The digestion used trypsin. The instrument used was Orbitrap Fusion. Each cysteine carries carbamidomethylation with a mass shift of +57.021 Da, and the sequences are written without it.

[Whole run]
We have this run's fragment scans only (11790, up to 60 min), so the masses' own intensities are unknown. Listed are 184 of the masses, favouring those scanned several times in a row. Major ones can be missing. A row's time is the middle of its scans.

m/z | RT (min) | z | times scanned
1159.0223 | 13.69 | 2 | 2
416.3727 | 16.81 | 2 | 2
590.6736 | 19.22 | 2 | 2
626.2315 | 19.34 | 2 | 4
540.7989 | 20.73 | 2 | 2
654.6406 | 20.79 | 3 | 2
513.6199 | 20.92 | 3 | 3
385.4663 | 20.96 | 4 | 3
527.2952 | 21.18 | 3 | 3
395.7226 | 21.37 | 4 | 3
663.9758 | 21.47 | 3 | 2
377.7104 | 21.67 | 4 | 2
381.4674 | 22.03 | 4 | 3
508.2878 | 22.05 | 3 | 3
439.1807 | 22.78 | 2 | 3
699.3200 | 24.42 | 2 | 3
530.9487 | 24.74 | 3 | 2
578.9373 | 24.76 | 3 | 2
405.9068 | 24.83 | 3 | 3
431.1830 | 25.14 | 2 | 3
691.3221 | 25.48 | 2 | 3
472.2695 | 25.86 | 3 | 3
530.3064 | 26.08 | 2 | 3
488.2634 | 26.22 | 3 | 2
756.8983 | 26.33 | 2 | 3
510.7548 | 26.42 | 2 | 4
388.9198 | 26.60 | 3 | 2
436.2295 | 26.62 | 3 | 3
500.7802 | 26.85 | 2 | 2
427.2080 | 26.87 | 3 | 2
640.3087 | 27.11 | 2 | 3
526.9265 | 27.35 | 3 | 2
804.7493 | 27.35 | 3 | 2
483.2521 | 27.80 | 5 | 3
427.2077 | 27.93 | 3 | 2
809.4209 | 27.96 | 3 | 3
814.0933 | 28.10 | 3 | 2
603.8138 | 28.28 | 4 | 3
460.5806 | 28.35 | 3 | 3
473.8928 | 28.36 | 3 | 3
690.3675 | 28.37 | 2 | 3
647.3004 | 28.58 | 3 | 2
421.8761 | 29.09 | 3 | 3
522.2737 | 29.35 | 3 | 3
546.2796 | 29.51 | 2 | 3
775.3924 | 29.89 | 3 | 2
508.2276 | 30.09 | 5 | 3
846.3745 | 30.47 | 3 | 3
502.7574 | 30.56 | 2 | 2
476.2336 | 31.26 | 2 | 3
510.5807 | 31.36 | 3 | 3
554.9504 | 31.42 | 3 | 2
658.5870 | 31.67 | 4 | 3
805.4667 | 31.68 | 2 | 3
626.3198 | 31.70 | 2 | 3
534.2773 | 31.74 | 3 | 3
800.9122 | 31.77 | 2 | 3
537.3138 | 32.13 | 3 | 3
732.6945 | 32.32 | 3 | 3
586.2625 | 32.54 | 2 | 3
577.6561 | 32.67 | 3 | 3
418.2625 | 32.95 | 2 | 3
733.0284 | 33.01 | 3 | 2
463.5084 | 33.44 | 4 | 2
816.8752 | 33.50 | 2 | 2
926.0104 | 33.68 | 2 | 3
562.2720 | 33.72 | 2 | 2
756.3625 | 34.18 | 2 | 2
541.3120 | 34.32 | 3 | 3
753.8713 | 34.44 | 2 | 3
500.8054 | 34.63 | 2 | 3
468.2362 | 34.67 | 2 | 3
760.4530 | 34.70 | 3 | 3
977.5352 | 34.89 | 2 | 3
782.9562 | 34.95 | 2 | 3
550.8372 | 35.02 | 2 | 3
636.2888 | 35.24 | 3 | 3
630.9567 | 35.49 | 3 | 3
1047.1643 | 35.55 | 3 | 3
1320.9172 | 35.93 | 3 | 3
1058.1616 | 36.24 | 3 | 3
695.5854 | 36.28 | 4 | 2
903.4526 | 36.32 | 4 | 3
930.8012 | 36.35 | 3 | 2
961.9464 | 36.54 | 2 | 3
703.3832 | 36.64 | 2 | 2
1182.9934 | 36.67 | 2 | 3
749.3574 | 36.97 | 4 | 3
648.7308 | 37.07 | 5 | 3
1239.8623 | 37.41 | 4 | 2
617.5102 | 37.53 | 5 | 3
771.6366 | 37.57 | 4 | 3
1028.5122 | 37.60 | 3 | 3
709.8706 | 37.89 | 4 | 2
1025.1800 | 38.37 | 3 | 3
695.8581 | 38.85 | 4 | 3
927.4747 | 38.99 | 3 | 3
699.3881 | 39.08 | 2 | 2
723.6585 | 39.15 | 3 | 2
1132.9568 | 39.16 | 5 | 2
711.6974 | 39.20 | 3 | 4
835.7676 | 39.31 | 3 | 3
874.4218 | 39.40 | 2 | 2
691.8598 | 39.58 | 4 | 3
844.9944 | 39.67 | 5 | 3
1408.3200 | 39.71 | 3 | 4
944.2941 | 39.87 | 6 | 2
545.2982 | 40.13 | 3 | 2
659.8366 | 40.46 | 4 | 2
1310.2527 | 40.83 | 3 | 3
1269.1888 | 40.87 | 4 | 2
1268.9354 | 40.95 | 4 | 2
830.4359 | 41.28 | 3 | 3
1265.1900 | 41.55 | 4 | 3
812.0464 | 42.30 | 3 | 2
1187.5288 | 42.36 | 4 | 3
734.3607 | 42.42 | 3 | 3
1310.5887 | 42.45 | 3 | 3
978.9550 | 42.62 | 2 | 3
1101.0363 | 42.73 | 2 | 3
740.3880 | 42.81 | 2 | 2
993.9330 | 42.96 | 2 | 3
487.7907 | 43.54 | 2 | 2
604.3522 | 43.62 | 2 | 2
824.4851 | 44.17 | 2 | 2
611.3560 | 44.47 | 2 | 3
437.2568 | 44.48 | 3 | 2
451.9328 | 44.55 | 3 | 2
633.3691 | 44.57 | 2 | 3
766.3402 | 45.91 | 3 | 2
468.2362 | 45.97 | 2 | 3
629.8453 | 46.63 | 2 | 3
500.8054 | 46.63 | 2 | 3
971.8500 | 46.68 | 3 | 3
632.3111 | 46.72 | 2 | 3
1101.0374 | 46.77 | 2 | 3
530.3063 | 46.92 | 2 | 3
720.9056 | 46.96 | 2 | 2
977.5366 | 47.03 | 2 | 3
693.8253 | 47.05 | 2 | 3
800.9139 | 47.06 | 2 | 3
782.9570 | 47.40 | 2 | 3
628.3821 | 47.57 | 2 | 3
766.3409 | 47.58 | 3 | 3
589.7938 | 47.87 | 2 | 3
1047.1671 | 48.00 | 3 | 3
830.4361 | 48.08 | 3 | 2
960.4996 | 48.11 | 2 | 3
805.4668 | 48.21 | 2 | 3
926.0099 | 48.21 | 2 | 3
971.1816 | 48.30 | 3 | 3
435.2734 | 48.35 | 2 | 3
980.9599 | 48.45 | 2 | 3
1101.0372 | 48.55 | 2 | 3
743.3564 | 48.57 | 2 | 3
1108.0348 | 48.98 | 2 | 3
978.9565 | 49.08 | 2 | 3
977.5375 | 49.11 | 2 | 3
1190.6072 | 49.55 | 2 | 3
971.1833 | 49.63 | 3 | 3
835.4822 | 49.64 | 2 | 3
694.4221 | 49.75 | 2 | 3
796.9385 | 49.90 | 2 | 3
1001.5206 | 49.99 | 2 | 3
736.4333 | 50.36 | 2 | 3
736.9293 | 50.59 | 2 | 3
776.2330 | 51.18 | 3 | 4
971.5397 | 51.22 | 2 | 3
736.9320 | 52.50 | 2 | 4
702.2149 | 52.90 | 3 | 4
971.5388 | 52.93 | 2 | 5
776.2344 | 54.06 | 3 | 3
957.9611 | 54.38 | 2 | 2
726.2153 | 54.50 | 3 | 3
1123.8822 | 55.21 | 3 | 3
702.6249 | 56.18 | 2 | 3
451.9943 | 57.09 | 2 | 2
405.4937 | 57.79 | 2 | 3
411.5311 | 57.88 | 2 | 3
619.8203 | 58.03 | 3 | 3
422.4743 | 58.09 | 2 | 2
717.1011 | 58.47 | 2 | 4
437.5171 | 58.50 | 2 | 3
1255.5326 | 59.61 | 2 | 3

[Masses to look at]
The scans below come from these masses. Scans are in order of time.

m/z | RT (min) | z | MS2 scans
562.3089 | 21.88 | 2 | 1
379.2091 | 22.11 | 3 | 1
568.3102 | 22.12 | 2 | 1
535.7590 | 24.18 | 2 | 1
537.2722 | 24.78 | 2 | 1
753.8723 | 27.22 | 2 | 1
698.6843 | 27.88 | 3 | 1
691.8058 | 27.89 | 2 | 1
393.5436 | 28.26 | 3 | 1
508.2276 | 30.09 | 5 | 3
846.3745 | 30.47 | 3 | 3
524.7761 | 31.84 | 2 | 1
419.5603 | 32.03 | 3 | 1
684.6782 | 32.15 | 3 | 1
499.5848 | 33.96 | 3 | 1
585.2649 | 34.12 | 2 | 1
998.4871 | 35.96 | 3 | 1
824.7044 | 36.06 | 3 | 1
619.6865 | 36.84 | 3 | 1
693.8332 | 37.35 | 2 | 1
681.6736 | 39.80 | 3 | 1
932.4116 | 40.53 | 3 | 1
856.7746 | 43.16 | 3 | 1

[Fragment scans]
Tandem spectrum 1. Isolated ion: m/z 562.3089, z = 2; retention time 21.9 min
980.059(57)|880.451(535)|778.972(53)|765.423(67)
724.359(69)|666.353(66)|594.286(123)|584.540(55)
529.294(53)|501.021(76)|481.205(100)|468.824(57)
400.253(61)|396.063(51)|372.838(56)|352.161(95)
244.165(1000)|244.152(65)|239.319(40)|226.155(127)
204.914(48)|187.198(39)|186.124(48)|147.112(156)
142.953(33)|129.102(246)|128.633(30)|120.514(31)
Peak annotations: 129.102: y1-H2O | 147.112: y1 | 186.124: internal GK | 226.155: y2-H2O | 244.165: y2 | 352.161: internal HVD | 400.253: b4 | 481.205: internal EHVD | 529.294: b5 | 666.353: b6 | 724.359: y6 | 765.423: b7 | 880.451: b8
Leading candidate: TGKIEHVDPK
Chance of being right: 99%

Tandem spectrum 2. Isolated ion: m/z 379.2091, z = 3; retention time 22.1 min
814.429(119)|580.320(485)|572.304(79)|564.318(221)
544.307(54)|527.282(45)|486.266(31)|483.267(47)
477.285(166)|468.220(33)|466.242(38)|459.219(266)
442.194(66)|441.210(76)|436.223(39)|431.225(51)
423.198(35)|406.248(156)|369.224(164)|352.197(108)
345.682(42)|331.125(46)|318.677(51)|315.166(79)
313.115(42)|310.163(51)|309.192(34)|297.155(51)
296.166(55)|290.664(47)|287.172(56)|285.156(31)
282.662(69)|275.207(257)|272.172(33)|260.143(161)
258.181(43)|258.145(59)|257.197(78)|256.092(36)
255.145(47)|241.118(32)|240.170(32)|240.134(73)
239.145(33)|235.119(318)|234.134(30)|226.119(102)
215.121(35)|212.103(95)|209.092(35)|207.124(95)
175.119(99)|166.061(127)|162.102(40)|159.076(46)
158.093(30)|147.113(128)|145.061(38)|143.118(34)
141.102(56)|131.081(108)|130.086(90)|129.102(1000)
Peak annotations: 129.102: y1-H2O | 130.086: y1-NH3 | 147.113: y1 | 239.145: y4 2+ | 240.134: b2-H2O | 241.118: b2-NH3 | 257.197: y2-H2O | 258.145: b2 | 258.181: y2-NH3 | 275.207: y2 | 282.662: y5 2+ | 315.166: internal SGGL | 331.125: internal ESGG | 406.248: y3 | 431.225: y9-NH3 2+ | 441.210: b5-H2O | 442.194: b5-NH3 | 459.219: b5 | 477.285: y4 | 544.307: a6 | 564.318: y5 | 572.304: b6
Leading candidate: KESGGLSAMKK
Chance of being right: 99%

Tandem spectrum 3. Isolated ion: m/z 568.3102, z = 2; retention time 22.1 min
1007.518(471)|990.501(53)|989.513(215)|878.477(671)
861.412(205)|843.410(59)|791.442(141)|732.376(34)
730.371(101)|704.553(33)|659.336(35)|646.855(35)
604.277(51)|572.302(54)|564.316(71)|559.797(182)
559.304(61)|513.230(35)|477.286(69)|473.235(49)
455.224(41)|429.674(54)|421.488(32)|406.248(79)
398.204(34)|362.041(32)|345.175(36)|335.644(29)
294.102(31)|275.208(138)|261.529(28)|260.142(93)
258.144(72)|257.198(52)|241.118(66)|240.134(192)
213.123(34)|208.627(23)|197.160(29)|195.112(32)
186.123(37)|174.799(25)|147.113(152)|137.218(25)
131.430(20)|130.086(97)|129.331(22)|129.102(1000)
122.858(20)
Same neutral mass as scan 2, at another charge and at about the same time. The peaks in common include scan 2's b2, b6, y1, y2, y3, y4 and y5.
Peak annotations: 129.102: y1-H2O | 130.086: y1-NH3 | 147.113: y1 | 240.134: b2-H2O | 241.118: b2-NH3 | 257.198: y2-H2O | 258.144: b2 | 260.142: internal MK | 275.208: y2 | 345.175: b3 | 406.248: y3 | 477.286: y4 | 559.304: prec-H2O 2+ | 559.797: prec-NH3 2+ | 564.316: y5 | 572.302: b6 | 659.336: b7 | 730.371: b8 | 791.442: y8 | 861.412: b9 | 878.477: y9 | 989.513: b10 | 1007.518: y10
Leading candidate: KESGGLSAMKK
Chance of being right: 99%

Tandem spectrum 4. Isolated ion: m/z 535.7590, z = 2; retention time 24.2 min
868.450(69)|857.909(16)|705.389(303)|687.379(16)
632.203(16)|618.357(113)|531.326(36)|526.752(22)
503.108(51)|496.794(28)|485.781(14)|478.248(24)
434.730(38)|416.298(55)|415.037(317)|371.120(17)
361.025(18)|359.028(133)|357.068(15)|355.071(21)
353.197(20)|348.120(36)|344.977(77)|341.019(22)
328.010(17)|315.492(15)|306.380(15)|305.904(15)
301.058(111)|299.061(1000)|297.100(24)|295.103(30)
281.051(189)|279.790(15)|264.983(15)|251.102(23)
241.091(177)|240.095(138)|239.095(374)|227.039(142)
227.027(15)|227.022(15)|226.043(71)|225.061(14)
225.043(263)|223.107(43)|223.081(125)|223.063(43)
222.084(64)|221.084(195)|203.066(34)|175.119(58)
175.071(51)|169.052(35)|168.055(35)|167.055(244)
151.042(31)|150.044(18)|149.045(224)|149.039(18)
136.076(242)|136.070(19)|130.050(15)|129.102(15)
Peak annotations: 136.076: immonium Y | 175.071: a2 | 175.119: y1 | 203.066: b2 | 348.120: b3-H2O | 353.197: y6 2+ | 416.298: y3 | 434.730: y7 2+ | 478.248: y8 2+ | 526.752: prec-H2O 2+ | 531.326: y4 | 618.357: y5 | 687.379: y6-H2O | 705.389: y6 | 868.450: y7
Leading candidate: DSYSSDIKR
Chance of being right: 99%

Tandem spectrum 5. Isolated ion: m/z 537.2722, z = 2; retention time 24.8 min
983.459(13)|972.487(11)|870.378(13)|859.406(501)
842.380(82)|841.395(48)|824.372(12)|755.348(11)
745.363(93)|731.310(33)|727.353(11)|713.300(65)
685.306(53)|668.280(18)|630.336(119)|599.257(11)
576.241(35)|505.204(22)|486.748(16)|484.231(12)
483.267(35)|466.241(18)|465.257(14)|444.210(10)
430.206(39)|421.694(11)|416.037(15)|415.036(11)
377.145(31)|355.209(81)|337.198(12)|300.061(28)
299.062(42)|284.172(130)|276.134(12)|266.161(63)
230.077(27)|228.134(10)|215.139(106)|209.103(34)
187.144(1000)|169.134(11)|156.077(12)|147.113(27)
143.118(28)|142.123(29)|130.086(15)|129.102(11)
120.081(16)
Peak annotations: 120.081: immonium F | 129.102: y1-H2O | 130.086: y1-NH3 | 147.113: y1 | 187.144: a2 | 209.103: internal AH | 215.139: b2 | 228.134: internal IN | 230.077: internal ND | 266.161: y2-H2O | 276.134: internal FQ | 284.172: y2 | 337.198: y3-H2O | 355.209: y3 | 377.145: internal NDF | 421.694: y7-NH3 2+ | 430.206: y7 2+ | 444.210: b4 | 465.257: y4-H2O | 466.241: y4-NH3 | 483.267: y4 | 484.231: internal FQAH | 486.748: y8 2+ | 505.204: internal NDFQ | 630.336: y5 | 727.353: y6-H2O | 745.363: y6 | 841.395: y7-H2O | 842.380: y7-NH3 | 859.406: y7 | 972.487: y8
Leading candidate: TINDFQAHK
Chance of being right: 99%

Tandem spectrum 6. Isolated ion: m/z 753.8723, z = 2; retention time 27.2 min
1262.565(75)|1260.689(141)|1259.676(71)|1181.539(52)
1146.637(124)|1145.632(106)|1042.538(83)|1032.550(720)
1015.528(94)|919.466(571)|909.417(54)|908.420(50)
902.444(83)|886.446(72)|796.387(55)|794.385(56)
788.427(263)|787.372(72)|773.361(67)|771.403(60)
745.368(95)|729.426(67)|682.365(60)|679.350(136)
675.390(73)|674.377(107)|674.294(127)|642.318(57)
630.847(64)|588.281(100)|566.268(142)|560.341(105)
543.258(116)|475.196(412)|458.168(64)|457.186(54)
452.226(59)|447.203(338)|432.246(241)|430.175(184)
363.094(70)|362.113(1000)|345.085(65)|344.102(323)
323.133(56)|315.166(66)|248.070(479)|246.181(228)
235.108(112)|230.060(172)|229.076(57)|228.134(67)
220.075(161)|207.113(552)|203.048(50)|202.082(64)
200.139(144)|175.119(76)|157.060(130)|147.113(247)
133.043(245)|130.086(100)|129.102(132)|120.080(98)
Peak annotations: 129.102: y1-H2O | 130.086: y1-NH3 | 133.043: a1 | 147.113: y1 | 200.139: internal NI-CO | 202.082: internal SN | 220.075: a2 | 228.134: internal NI | 230.060: b2-H2O | 246.181: y2 | 248.070: b2 | 315.166: internal SNI | 344.102: b3-H2O | 345.085: b3-NH3 | 362.113: b3 | 432.246: y4 | 447.203: a4 | 457.186: b4-H2O | 458.168: b4-NH3 | 475.196: b4 | 560.341: y5 | 588.281: b5 | 674.377: y6 | 771.403: y7-NH3 | 788.427: y7 | 902.444: y8-NH3 | 919.466: y8 | 1015.528: y9-NH3 | 1032.550: y9 | 1145.632: y10 | 1146.637: y10 isotope | 1259.676: y11
Leading candidate: CSNILMNNKGEVK
Chance of being right: 99%

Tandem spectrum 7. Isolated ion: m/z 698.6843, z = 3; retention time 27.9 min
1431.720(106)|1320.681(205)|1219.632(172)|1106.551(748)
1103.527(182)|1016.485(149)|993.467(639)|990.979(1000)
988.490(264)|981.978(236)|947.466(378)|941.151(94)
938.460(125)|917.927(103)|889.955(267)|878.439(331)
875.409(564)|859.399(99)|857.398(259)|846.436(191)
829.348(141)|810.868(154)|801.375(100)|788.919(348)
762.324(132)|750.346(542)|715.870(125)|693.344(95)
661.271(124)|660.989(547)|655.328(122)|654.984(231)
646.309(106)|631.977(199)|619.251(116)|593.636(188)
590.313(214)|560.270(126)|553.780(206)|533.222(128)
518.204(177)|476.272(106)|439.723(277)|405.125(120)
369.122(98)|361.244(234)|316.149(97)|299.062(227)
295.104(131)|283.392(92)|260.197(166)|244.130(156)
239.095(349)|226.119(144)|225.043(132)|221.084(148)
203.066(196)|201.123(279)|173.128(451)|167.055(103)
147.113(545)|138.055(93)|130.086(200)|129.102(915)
Peak annotations: 129.102: y1-H2O | 130.086: y1-NH3 | 147.113: y1 | 173.128: a2 | 201.123: b2 | 203.066: internal SD | 244.130: internal DK | 260.197: y2 | 316.149: b3 | 361.244: y3 | 405.125: internal SDSD | 439.723: y7 2+ | 476.272: y4 | 518.204: b5 | 553.780: y9 2+ | 590.313: y5 | 593.636: y15 3+ | 631.977: y16 3+ | 646.309: b6 | 660.989: y17 3+ | 715.870: y12-H2O 2+ | 750.346: y6 | 788.919: y13 2+ | 801.375: b14-NH3 2+ | 846.436: y14 2+ | 857.398: b8-H2O | 875.409: b8 | 878.439: y7 | 889.955: y15 2+ | 917.927: b16 2+ | 938.460: y16-H2O 2+ | 947.466: y16 2+ | 981.978: y17-H2O 2+ | 988.490: b9 | 990.979: y17 2+ | 993.467: y8 | 1106.551: y9 | 1219.632: y10 | 1320.681: y11 | 1431.720: y12-NH3
Leading candidate: ISDSDKQTILDKCNDTIK
Chance of being right: 99%

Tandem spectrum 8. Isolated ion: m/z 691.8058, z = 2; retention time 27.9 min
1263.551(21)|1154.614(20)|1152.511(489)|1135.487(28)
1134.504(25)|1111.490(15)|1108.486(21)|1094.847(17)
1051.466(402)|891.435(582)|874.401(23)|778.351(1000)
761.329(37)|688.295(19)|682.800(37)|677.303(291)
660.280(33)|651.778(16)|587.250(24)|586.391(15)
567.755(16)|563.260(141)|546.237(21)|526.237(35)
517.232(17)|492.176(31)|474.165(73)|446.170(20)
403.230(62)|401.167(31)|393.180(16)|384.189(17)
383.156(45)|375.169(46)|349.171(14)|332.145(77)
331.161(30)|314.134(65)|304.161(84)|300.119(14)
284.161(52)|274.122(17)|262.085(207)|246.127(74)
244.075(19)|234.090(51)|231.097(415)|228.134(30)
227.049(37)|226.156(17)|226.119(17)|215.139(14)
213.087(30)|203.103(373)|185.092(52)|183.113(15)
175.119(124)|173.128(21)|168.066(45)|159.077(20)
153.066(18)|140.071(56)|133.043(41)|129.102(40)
Peak annotations: 133.043: immonium C(cam) | 175.119: y1 | 203.103: a2 | 213.087: b2-H2O | 215.139: internal IT | 231.097: b2 | 234.090: internal TC-CO | 244.075: internal TC-H2O | 246.127: internal CI-CO | 262.085: internal TC | 274.122: internal CI | 304.161: y2 | 314.134: b3-H2O | 332.145: b3 | 375.169: internal TCI | 403.230: y3 | 474.165: b4-H2O | 492.176: b4 | 517.232: y8-H2O 2+ | 526.237: y8 2+ | 546.237: y4-NH3 | 563.260: y4 | 567.755: y9-H2O 2+ | 587.250: b5-H2O | 660.280: y5-NH3 | 677.303: y5 | 682.800: prec-H2O 2+ | 688.295: b6-H2O | 761.329: y6-NH3 | 778.351: y6 | 874.401: y7-NH3 | 891.435: y7 | 1051.466: y8 | 1134.504: y9-H2O | 1135.487: y9-NH3 | 1152.511: y9 | 1263.551: y10-H2O
Leading candidate: TETCITNCVER
Chance of being right: 99%

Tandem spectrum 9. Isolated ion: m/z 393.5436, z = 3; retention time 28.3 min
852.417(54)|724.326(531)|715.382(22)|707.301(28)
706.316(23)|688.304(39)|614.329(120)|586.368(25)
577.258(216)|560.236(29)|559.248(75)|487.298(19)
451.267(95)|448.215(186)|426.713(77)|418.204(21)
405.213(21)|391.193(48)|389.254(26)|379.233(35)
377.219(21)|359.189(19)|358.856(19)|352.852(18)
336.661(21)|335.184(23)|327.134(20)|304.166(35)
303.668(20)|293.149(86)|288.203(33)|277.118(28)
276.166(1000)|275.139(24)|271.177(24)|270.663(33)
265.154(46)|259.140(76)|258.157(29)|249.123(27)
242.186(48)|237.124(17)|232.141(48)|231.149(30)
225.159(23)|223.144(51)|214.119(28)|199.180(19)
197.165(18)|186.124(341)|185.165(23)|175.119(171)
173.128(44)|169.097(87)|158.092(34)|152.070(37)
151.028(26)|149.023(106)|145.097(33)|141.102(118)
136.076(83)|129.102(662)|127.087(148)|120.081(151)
Peak annotations: 120.081: immonium F | 158.092: y1-NH3 | 175.119: y1 | 186.124: a2 | 214.119: b2 | 242.186: internal LK | 249.123: internal FE-CO | 258.157: y2-H2O | 259.140: y2-NH3 | 276.166: y2 | 277.118: internal FE | 389.254: internal LKF | 391.193: y3 | 405.213: internal KFE | 418.204: y7-NH3 2+ | 426.713: y7 2+ | 448.215: y4 | 559.248: y5-H2O | 560.236: y5-NH3 | 577.258: y5 | 706.316: y6-H2O | 707.301: y6-NH3 | 724.326: y6 | 852.417: y7
Leading candidate: NVLKFEGDTR
Chance of being right: 99%

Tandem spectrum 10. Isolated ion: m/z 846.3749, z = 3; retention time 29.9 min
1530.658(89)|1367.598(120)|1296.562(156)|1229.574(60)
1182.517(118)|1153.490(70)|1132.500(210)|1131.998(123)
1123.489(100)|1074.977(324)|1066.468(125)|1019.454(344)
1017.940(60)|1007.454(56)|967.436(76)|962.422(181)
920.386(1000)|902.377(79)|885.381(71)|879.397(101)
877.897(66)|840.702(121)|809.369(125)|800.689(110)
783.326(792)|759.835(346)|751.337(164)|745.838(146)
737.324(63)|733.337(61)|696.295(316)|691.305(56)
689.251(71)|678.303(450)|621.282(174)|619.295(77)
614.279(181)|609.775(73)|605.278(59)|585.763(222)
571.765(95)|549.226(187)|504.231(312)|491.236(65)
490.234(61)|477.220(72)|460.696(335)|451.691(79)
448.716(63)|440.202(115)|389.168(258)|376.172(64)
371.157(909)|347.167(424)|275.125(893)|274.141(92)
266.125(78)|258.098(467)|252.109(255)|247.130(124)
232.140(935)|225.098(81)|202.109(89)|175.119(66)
Peak annotations: 175.119: y1 | 225.098: internal HS | 232.140: y2 | 247.130: a2 | 252.109: internal HN | 266.125: internal QH | 275.125: b2 | 347.167: y3 | 371.157: b3-H2O | 376.172: b6 2+ | 389.168: b3 | 440.202: b7 2+ | 451.691: y8-H2O 2+ | 460.696: y8 2+ | 477.220: internal HNPQ | 491.236: internal PQHQ | 504.231: b8 2+ | 549.226: y5 | 585.763: b9 2+ | 614.279: b5 | 619.295: internal PQHQQ | 621.282: b10 2+ | 678.303: b11 2+ | 696.295: y6 | 751.337: b6 | 759.835: b12 2+ | 783.326: y7 | 800.689: y20 3+ | 809.369: b13 2+ | 840.702: prec-NH3 3+ | 877.897: b14 2+ | 879.397: b7 | 885.381: y15-NH3 2+ | 902.377: y8-H2O | 920.386: y8 | 962.422: y16 2+ | 1007.454: b8 | 1017.940: y17-NH3 2+ | 1019.454: y9 | 1066.468: y18-NH3 2+ | 1074.977: y18 2+ | 1123.489: y19-NH3 2+ | 1131.998: y19 2+ | 1132.500: y19 2+ isotope | 1153.490: b19 2+ | 1182.517: y10 | 1296.562: y11 | 1367.598: y12 | 1530.658: y13
Leading candidate: HHNPQHQQYANYVHSFSDDGR
Chance of being right: 99%

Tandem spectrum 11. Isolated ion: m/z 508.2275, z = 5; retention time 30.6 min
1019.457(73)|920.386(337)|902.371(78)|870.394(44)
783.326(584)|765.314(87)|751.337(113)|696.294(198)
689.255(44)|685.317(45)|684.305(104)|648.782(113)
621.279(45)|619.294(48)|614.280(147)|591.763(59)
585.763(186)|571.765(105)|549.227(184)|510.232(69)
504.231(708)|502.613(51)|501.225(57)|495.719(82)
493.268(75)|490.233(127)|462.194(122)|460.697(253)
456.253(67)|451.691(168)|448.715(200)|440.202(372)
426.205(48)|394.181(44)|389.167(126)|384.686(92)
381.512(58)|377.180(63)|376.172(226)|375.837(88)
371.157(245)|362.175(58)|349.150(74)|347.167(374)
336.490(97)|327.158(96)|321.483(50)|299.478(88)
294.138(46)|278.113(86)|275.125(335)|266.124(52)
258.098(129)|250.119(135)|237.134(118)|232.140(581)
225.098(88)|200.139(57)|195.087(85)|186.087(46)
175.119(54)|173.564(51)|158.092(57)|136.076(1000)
Same neutral mass as scan 10, at another charge. Shared peaks include scan 10's y2, y3, y5, y6, y7, y8, y8 2+ and y9.
Peak annotations: 136.076: immonium Y | 158.092: y1-NH3 | 175.119: y1 | 186.087: internal AN | 195.087: b3 2+ | 225.098: internal HS | 232.140: y2 | 237.134: internal VH | 250.119: internal NY-CO | 266.124: internal QH | 275.125: b2 | 278.113: internal NY | 336.490: b8 3+ | 347.167: y3 | 349.150: internal YAN | 371.157: b3-H2O | 376.172: b6 2+ | 377.180: internal NYV | 389.167: b3 | 394.181: internal QHQ | 440.202: b7 2+ | 451.691: y8-H2O 2+ | 460.697: y8 2+ | 462.194: y4 | 495.719: b8-NH3 2+ | 501.225: y9-H2O 2+ | 504.231: b8 2+ | 510.232: y9 2+ | 549.227: y5 | 585.763: b9 2+ | 591.763: y10 2+ | 614.280: b5 | 619.294: internal PQHQQ | 621.279: b10 2+ | 648.782: y11 2+ | 684.305: y12 2+ | 696.294: y6 | 751.337: b6 | 765.314: y7-H2O | 783.326: y7 | 902.371: y8-H2O | 920.386: y8 | 1019.457: y9
Leading candidate: HHNPQHQQYANYVHSFSDDGR
Chance of being right: 99%

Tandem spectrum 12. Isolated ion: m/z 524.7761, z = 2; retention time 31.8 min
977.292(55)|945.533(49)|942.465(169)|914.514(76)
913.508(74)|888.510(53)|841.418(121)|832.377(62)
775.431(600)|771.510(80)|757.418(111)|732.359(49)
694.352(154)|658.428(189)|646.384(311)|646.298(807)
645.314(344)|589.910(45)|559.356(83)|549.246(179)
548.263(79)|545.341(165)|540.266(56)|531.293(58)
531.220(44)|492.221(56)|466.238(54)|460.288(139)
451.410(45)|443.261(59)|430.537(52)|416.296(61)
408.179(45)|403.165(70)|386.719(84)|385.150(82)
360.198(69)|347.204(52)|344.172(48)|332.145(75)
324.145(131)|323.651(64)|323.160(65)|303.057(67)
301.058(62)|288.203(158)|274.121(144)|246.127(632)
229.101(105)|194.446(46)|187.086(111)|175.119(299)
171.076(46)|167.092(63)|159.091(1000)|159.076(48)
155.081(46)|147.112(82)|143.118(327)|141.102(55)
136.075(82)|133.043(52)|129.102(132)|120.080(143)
Peak annotations: 133.043: a1 | 175.119: y1 | 246.127: a2 | 274.121: b2 | 347.204: y3 | 385.150: b3-H2O | 403.165: b3 | 443.261: y4-NH3 | 460.288: y4 | 559.356: y5 | 646.384: y6 | 757.418: y7-H2O | 775.431: y7 | 888.510: y8
Leading candidate: CLESVIATR
Chance of being right: 99%

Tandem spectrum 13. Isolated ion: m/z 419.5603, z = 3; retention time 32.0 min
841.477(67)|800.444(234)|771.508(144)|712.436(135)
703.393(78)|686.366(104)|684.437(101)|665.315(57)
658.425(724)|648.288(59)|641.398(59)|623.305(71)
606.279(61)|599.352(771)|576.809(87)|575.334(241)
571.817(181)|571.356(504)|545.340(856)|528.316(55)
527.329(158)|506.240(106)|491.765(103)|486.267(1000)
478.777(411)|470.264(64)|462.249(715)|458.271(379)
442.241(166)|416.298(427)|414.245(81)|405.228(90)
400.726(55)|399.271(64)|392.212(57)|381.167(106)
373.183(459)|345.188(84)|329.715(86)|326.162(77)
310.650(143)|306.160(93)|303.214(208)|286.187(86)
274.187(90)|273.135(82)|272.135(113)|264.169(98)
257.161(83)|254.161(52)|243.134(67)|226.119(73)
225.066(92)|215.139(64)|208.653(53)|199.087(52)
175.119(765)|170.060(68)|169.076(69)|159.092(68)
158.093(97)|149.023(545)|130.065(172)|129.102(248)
Peak annotations: 158.093: y1-NH3 | 159.092: immonium W | 175.119: y1 | 257.161: y2-NH3 | 273.135: a2 | 274.187: y2 | 392.212: y7-NH3 2+ | 400.726: y7 2+ | 405.228: y3 | 462.249: y4 | 470.264: y8-NH3 2+ | 478.777: y8 2+ | 571.817: y9 2+ | 575.334: y5 | 665.315: b5-NH3 | 686.366: y6-NH3 | 703.393: y6 | 800.444: y7
Leading candidate: NWRPQIGMVR
Chance of being right: 99%

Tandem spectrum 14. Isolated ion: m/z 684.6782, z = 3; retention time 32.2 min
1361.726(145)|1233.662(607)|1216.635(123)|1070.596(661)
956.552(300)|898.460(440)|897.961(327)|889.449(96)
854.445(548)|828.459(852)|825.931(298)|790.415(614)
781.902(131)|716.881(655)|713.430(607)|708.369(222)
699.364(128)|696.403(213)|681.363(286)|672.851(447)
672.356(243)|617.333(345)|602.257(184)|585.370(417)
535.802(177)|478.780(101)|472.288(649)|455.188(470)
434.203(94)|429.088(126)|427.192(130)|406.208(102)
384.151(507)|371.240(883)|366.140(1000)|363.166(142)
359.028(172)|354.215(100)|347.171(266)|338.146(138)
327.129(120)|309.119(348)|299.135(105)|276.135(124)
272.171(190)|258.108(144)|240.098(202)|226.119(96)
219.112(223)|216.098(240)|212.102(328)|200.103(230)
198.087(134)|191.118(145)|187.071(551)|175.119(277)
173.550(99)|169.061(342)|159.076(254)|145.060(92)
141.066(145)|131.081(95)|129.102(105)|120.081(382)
Peak annotations: 120.081: immonium F | 145.060: internal SG | 159.076: a2 | 169.061: b2-H2O | 175.119: y1 | 187.071: b2 | 191.118: internal AF-CO | 198.087: internal GAS-H2O | 200.103: internal AQ | 216.098: internal GAS | 219.112: internal AF | 240.098: b3-H2O | 258.108: b3 | 276.135: internal GAF | 327.129: b4-H2O | 347.171: internal FAQ | 354.215: y3-NH3 | 363.166: internal AQY | 371.240: y3 | 384.151: b5-H2O | 406.208: internal YNK | 455.188: b6-H2O | 472.288: y4 | 478.780: y8 2+ | 535.802: y9 2+ | 585.370: y5 | 602.257: b7-H2O | 617.333: y10 2+ | 672.356: y11-H2O 2+ | 672.851: y11-NH3 2+ | 681.363: y11 2+ | 696.403: y6-NH3 | 708.369: y12-NH3 2+ | 713.430: y6 | 716.881: y12 2+ | 781.902: y13-NH3 2+ | 790.415: y13 2+ | 825.931: y14 2+ | 828.459: y7 | 854.445: y15 2+ | 889.449: y16-NH3 2+ | 897.961: y16 2+ | 898.460: y16 2+ isotope | 956.552: y8 | 1070.596: y9 | 1216.635: y10-NH3 | 1233.662: y10 | 1361.726: y11
Leading candidate: EGASGAFAQYNKDQLTPVR
Chance of being right: 99%

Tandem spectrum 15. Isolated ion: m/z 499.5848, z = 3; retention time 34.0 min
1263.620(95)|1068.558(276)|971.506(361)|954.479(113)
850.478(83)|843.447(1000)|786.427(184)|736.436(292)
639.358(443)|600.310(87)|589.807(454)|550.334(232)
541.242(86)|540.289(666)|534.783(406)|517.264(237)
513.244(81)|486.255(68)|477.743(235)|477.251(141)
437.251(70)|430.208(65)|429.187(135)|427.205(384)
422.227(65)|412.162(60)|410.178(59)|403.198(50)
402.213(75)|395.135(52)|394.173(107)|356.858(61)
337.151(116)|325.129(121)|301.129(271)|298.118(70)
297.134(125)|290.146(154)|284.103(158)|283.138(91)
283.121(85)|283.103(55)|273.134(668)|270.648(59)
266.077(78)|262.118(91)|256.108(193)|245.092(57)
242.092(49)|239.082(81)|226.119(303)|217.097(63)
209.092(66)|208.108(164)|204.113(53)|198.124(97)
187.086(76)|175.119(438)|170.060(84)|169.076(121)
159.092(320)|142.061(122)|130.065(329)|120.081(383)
Peak annotations: 120.081: immonium F | 159.092: immonium W | 175.119: y1 | 198.124: internal QP-CO | 226.119: internal QP | 270.648: y4 2+ | 273.134: a2 | 283.121: b2-H2O | 283.138: internal PQG | 284.103: b2-NH3 | 290.146: y2 | 301.129: b2 | 356.858: y9 3+ | 410.178: y3-NH3 | 412.162: b3-NH3 | 422.227: y7 2+ | 427.205: y3 | 429.187: b3 | 430.208: internal PQGF | 477.251: y8-H2O 2+ | 477.743: y8-NH3 2+ | 486.255: y8 2+ | 534.783: y9 2+ | 540.289: y4 | 589.807: y10-H2O 2+ | 639.358: y5 | 786.427: y6 | 843.447: y7 | 954.479: y8-NH3 | 971.506: y8 | 1068.558: y9
Leading candidate: NWQPQGFVLHDR
Chance of being right: 98%

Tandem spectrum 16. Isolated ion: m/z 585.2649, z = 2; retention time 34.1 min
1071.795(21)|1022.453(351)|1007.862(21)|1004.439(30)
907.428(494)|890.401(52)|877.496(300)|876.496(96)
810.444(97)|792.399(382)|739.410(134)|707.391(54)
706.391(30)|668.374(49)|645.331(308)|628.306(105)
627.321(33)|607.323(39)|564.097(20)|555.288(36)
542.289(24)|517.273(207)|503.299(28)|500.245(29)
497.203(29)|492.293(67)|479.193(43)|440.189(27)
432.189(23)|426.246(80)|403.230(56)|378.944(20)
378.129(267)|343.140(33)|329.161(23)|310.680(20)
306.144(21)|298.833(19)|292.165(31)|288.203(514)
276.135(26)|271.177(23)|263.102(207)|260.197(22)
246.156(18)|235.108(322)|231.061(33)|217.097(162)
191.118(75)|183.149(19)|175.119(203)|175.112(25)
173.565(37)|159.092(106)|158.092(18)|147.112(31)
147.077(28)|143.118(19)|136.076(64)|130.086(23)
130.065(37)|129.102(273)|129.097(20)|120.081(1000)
Peak annotations: 120.081: immonium F | 158.092: y1-NH3 | 175.119: y1 | 231.061: internal DD | 235.108: a2 | 263.102: b2 | 271.177: y2-NH3 | 276.135: internal FQ | 288.203: y2 | 378.129: b3 | 403.230: y3 | 500.245: y4-NH3 | 517.273: y4 | 627.321: y5-H2O | 628.306: y5-NH3 | 645.331: y5 | 792.399: y6 | 890.401: y7-NH3 | 907.428: y7 | 1004.439: y8-H2O | 1022.453: y8
Leading candidate: FDDFQNDLR
Chance of being right: 99%

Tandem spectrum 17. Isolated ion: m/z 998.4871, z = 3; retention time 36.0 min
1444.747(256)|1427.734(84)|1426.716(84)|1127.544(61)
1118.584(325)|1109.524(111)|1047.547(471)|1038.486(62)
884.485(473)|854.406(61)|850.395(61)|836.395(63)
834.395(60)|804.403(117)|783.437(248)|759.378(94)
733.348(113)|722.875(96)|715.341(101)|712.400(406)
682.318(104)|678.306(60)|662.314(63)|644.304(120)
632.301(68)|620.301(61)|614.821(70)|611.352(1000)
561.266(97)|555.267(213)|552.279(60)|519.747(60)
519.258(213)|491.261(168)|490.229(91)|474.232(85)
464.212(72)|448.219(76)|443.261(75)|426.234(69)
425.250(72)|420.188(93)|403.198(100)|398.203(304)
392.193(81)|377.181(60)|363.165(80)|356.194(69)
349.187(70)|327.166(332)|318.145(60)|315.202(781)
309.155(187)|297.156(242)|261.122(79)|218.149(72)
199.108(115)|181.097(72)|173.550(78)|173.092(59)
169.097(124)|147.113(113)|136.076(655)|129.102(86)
Peak annotations: 129.102: y1-H2O | 136.076: immonium Y | 147.113: y1 | 169.097: internal PA | 173.092: internal TA | 181.097: internal PT-H2O | 199.108: internal PT | 218.149: y2 | 261.122: internal YP | 297.156: internal PAQ | 309.155: internal PTQ-H2O | 315.202: y3 | 327.166: internal PTQ | 363.165: b4 | 377.181: internal YGGV | 392.193: a5 | 398.203: internal PTQA | 420.188: b5 | 425.250: y4-H2O | 426.234: y4-NH3 | 443.261: y4 | 464.212: internal TQAY | 490.229: internal YPTQ | 491.261: a6 | 519.258: b6 | 561.266: internal PTQAY | 611.352: y6 | 614.821: y12-H2O 2+ | 662.314: internal PTQAYT | 682.318: b7 | 712.400: y7 | 722.875: y14 2+ | 783.437: y8 | 804.403: y15 2+ | 836.395: b9-H2O | 854.406: b9 | 884.485: y9 | 1038.486: b11-H2O | 1047.547: y10 | 1109.524: b12-H2O | 1118.584: y11 | 1127.544: b12 | 1444.747: y14
Leading candidate: AAYGGVYTATTAATSYPTQAYTATPAQPAK
Chance of being right: 99%

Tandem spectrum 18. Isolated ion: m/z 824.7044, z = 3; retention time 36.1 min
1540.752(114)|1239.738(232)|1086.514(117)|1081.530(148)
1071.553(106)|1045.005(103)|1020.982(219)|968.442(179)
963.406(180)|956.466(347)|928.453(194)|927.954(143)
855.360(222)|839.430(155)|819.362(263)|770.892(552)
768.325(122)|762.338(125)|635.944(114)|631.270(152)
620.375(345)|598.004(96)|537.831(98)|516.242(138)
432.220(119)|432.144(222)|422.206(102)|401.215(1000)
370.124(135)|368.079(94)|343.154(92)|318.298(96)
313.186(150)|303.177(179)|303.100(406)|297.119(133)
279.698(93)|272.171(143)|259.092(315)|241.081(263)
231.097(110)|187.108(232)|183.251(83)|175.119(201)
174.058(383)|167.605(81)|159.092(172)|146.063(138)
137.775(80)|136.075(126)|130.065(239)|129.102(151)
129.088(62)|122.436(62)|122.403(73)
Peak annotations: 146.063: a1 | 174.058: b1 | 175.119: y1 | 231.097: internal EE-CO | 241.081: internal EE-H2O | 259.092: internal EE | 303.100: b2 | 313.186: internal PSK | 401.215: y3 | 432.144: b3 | 516.242: y4 | 631.270: y5 | 768.325: y6 | 770.892: y13 2+ | 855.360: y7 | 927.954: y17 2+ | 928.453: y17 2+ isotope | 956.466: y18 2+ | 968.442: y8 | 1020.982: y19 2+ | 1081.530: y9
Leading candidate: [+42.0106]-MEEEGGGAEPSKFLLSHDDPER
Chance of being right: 99%

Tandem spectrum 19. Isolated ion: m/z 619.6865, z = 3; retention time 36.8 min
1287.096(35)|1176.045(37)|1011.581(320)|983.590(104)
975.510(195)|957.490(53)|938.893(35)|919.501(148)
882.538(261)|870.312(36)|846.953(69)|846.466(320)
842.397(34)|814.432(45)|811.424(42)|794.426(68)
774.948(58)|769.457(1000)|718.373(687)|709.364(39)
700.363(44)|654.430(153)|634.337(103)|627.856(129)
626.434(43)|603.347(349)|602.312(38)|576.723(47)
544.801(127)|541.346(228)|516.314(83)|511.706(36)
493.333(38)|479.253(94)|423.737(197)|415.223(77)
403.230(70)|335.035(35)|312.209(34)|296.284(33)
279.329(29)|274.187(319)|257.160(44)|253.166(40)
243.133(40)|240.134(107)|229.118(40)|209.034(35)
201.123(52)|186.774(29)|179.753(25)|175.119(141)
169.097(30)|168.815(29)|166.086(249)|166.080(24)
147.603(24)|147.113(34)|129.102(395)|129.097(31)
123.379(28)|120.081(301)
Peak annotations: 175.119: y1 | 201.123: internal SL | 229.118: internal LD | 243.133: internal LE | 253.166: b2-NH3 | 257.160: y2-NH3 | 274.187: y2 | 403.230: y3 | 415.223: y7-NH3 2+ | 423.737: y7 2+ | 479.253: y8-H2O 2+ | 516.314: y4 | 541.346: b5 | 544.801: y9 2+ | 602.312: y10 2+ | 603.347: y5 | 626.434: a6 | 627.856: b11 2+ | 654.430: b6 | 700.363: y6-H2O | 718.373: y6 | 769.457: b7 | 794.426: y14 2+ | 846.466: y7 | 882.538: b8 | 975.510: y8 | 983.590: a9 | 1011.581: b9
Leading candidate: LRSALLDLEKDSLEVR
Chance of being right: 99%

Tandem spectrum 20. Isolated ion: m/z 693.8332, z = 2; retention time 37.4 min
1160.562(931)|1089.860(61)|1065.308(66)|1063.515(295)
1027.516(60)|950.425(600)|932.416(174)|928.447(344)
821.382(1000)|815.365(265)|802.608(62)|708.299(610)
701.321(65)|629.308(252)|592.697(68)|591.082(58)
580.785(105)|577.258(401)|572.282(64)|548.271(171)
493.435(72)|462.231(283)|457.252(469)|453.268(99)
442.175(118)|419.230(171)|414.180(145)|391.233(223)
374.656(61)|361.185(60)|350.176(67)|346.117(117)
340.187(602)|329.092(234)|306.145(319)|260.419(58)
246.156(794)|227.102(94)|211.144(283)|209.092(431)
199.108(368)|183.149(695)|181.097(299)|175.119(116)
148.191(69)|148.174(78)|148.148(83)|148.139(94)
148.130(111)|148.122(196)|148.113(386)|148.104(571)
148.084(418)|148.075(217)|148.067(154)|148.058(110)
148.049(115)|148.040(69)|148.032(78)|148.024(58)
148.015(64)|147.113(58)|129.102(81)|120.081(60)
Peak annotations: 175.119: y1 | 183.149: internal PL-CO | 199.108: a2 | 209.092: b2-H2O | 211.144: internal PL | 227.102: b2 | 246.156: y2 | 306.145: b3-H2O | 340.187: internal PLE | 361.185: y3 | 419.230: b4-H2O | 453.268: internal PLEL | 462.231: y4 | 548.271: b5-H2O | 577.258: y5 | 580.785: y10 2+ | 629.308: y11 2+ | 708.299: y6 | 821.382: y7 | 932.416: y8-H2O | 950.425: y8 | 1063.515: y9 | 1160.562: y10
Leading candidate: EPPLELMDTDAR
Chance of being right: 99%

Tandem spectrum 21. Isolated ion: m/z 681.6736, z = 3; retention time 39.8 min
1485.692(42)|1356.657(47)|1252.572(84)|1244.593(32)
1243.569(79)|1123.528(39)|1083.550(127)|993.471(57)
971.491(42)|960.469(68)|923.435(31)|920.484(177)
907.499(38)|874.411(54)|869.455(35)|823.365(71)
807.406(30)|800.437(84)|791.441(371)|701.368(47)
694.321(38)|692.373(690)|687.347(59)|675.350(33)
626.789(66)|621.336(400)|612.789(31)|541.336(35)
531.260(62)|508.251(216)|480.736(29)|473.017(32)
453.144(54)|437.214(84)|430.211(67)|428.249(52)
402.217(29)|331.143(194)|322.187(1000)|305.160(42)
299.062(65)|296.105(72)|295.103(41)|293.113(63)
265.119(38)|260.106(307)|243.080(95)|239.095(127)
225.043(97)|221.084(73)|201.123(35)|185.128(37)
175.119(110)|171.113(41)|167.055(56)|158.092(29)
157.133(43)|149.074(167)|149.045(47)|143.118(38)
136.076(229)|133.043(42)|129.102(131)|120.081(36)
Peak annotations: 120.081: immonium F | 133.043: immonium C(cam) | 136.076: immonium Y | 143.118: internal AV-CO | 157.133: internal AL-CO | 158.092: y1-NH3 | 171.113: internal AV | 175.119: y1 | 185.128: internal AL | 243.080: b2-NH3 | 260.106: b2 | 265.119: internal YE-CO | 293.113: internal YE | 305.160: y2-NH3 | 322.187: y2 | 331.143: b3 | 402.217: a4 | 428.249: internal AVKE | 430.211: b4 | 437.214: y3 | 453.144: internal CYE | 480.736: b8 2+ | 508.251: y4 | 531.260: internal KEIC | 621.336: y5 | 626.789: b10 2+ | 675.350: y6-NH3 | 687.347: b6 | 692.373: y6 | 791.441: y7 | 800.437: b7 | 807.406: y13 2+ | 920.484: y8 | 960.469: b8 | 1083.550: y9 | 1123.528: b9 | 1243.569: y10 | 1252.572: b10 | 1356.657: y11 | 1485.692: y12
Leading candidate: MQAVKEICYEVALADFR
Chance of being right: 99%

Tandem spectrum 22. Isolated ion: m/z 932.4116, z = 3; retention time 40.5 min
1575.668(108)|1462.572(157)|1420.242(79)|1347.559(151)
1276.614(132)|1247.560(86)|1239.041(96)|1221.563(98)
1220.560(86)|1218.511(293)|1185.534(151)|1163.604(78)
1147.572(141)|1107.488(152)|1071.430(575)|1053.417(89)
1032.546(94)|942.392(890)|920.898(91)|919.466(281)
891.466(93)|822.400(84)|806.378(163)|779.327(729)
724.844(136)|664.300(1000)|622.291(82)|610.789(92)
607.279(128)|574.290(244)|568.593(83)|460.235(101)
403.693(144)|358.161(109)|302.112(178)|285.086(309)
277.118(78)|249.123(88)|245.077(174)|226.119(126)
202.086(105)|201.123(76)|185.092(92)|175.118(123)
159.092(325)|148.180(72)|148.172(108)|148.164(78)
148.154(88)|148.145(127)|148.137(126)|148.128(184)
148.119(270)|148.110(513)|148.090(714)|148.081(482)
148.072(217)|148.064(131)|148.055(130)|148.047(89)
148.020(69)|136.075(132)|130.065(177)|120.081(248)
Peak annotations: 120.081: immonium F | 136.075: immonium Y | 159.092: immonium W | 175.118: y1 | 185.092: internal PS | 201.123: internal SI | 245.077: internal DE | 249.123: internal EF-CO | 277.118: internal EF | 302.112: b2 | 358.161: internal IDE | 607.279: y6 | 610.789: b11 2+ | 664.300: y7 | 724.844: b13 2+ | 779.327: y8 | 942.392: y9 | 1053.417: y10-H2O | 1071.430: y10 | 1107.488: b10 | 1218.511: y11 | 1220.560: b11 | 1221.563: b11 isotope | 1239.041: y23-NH3 2+ | 1247.560: y23 2+ | 1347.559: y12 | 1462.572: y13 | 1575.668: y14
Leading candidate: WDPSIGHGQEIIDEFEYDGGNSSSR
Chance of being right: 99%

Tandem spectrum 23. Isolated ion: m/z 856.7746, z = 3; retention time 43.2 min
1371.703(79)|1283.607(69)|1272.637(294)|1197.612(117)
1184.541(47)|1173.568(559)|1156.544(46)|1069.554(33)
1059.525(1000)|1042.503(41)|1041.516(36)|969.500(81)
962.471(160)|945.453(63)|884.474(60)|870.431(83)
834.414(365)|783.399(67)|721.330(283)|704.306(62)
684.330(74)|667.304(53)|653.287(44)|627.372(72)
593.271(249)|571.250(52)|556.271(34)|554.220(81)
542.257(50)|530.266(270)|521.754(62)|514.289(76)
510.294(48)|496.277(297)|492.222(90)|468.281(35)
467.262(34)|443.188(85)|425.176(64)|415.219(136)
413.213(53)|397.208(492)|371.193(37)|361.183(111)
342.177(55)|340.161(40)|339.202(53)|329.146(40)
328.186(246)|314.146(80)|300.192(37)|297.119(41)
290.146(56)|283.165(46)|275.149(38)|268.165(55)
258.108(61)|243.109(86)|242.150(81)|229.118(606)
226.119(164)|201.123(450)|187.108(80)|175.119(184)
Peak annotations: 175.119: y1 | 187.108: internal VS | 201.123: a2 | 226.119: internal PQ | 229.118: b2 | 242.150: internal LQ | 243.109: internal NQ | 258.108: internal QE | 290.146: y2 | 300.192: a3 | 314.146: internal ANQ | 328.186: b3 | 329.146: internal QEA | 339.202: internal PQL | 340.161: internal NPQ | 342.177: internal NQV | 361.183: y3 | 371.193: internal LQE | 397.208: b4-H2O | 413.213: internal ANQV | 415.219: b4 | 443.188: internal QEAN | 467.262: internal PQLQ | 492.222: y4 | 496.277: b5-H2O | 514.289: b5 | 521.754: y9-NH3 2+ | 530.266: y9 2+ | 593.271: y5 | 627.372: b6 | 704.306: y6-NH3 | 721.330: y6 | 834.414: y7 | 884.474: b8 | 945.453: y8-NH3 | 962.471: y8 | 1041.516: y9-H2O | 1042.503: y9-NH3 | 1059.525: y9 | 1069.554: b10 | 1156.544: y10-NH3 | 1173.568: y10 | 1197.612: b11 | 1272.637: y11 | 1371.703: y12
Leading candidate: DLVSVLQEANQVVNPQLQTMADR
Chance of being right: 99%

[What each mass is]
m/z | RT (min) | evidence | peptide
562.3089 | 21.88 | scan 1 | TGKIEHVDPK
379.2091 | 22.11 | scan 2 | KESGGLSAMKK
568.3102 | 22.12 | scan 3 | KESGGLSAMKK
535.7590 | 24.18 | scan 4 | DSYSSDIKR
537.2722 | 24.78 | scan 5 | TINDFQAHK
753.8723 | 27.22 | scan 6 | CSNILMNNKGEVK
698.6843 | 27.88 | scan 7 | ISDSDKQTILDKCNDTIK
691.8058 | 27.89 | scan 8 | TETCITNCVER
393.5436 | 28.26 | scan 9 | NVLKFEGDTR
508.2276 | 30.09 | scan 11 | HHNPQHQQYANYVHSFSDDGR
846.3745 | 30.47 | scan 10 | HHNPQHQQYANYVHSFSDDGR
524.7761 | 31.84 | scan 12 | CLESVIATR
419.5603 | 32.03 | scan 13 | NWRPQIGMVR
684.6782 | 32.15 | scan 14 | EGASGAFAQYNKDQLTPVR
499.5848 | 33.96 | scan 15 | NWQPQGFVLHDR
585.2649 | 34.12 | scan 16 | FDDFQNDLR
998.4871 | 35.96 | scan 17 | AAYGGVYTATTAATSYPTQAYTATPAQPAK
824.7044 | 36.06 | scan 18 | [+42.0106]-MEEEGGGAEPSKFLLSHDDPER
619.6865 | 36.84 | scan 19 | LRSALLDLEKDSLEVR
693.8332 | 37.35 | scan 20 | EPPLELMDTDAR
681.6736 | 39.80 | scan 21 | MQAVKEICYEVALADFR
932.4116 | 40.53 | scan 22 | WDPSIGHGQEIIDEFEYDGGNSSSR
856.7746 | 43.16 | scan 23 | DLVSVLQEANQVVNPQLQTMADR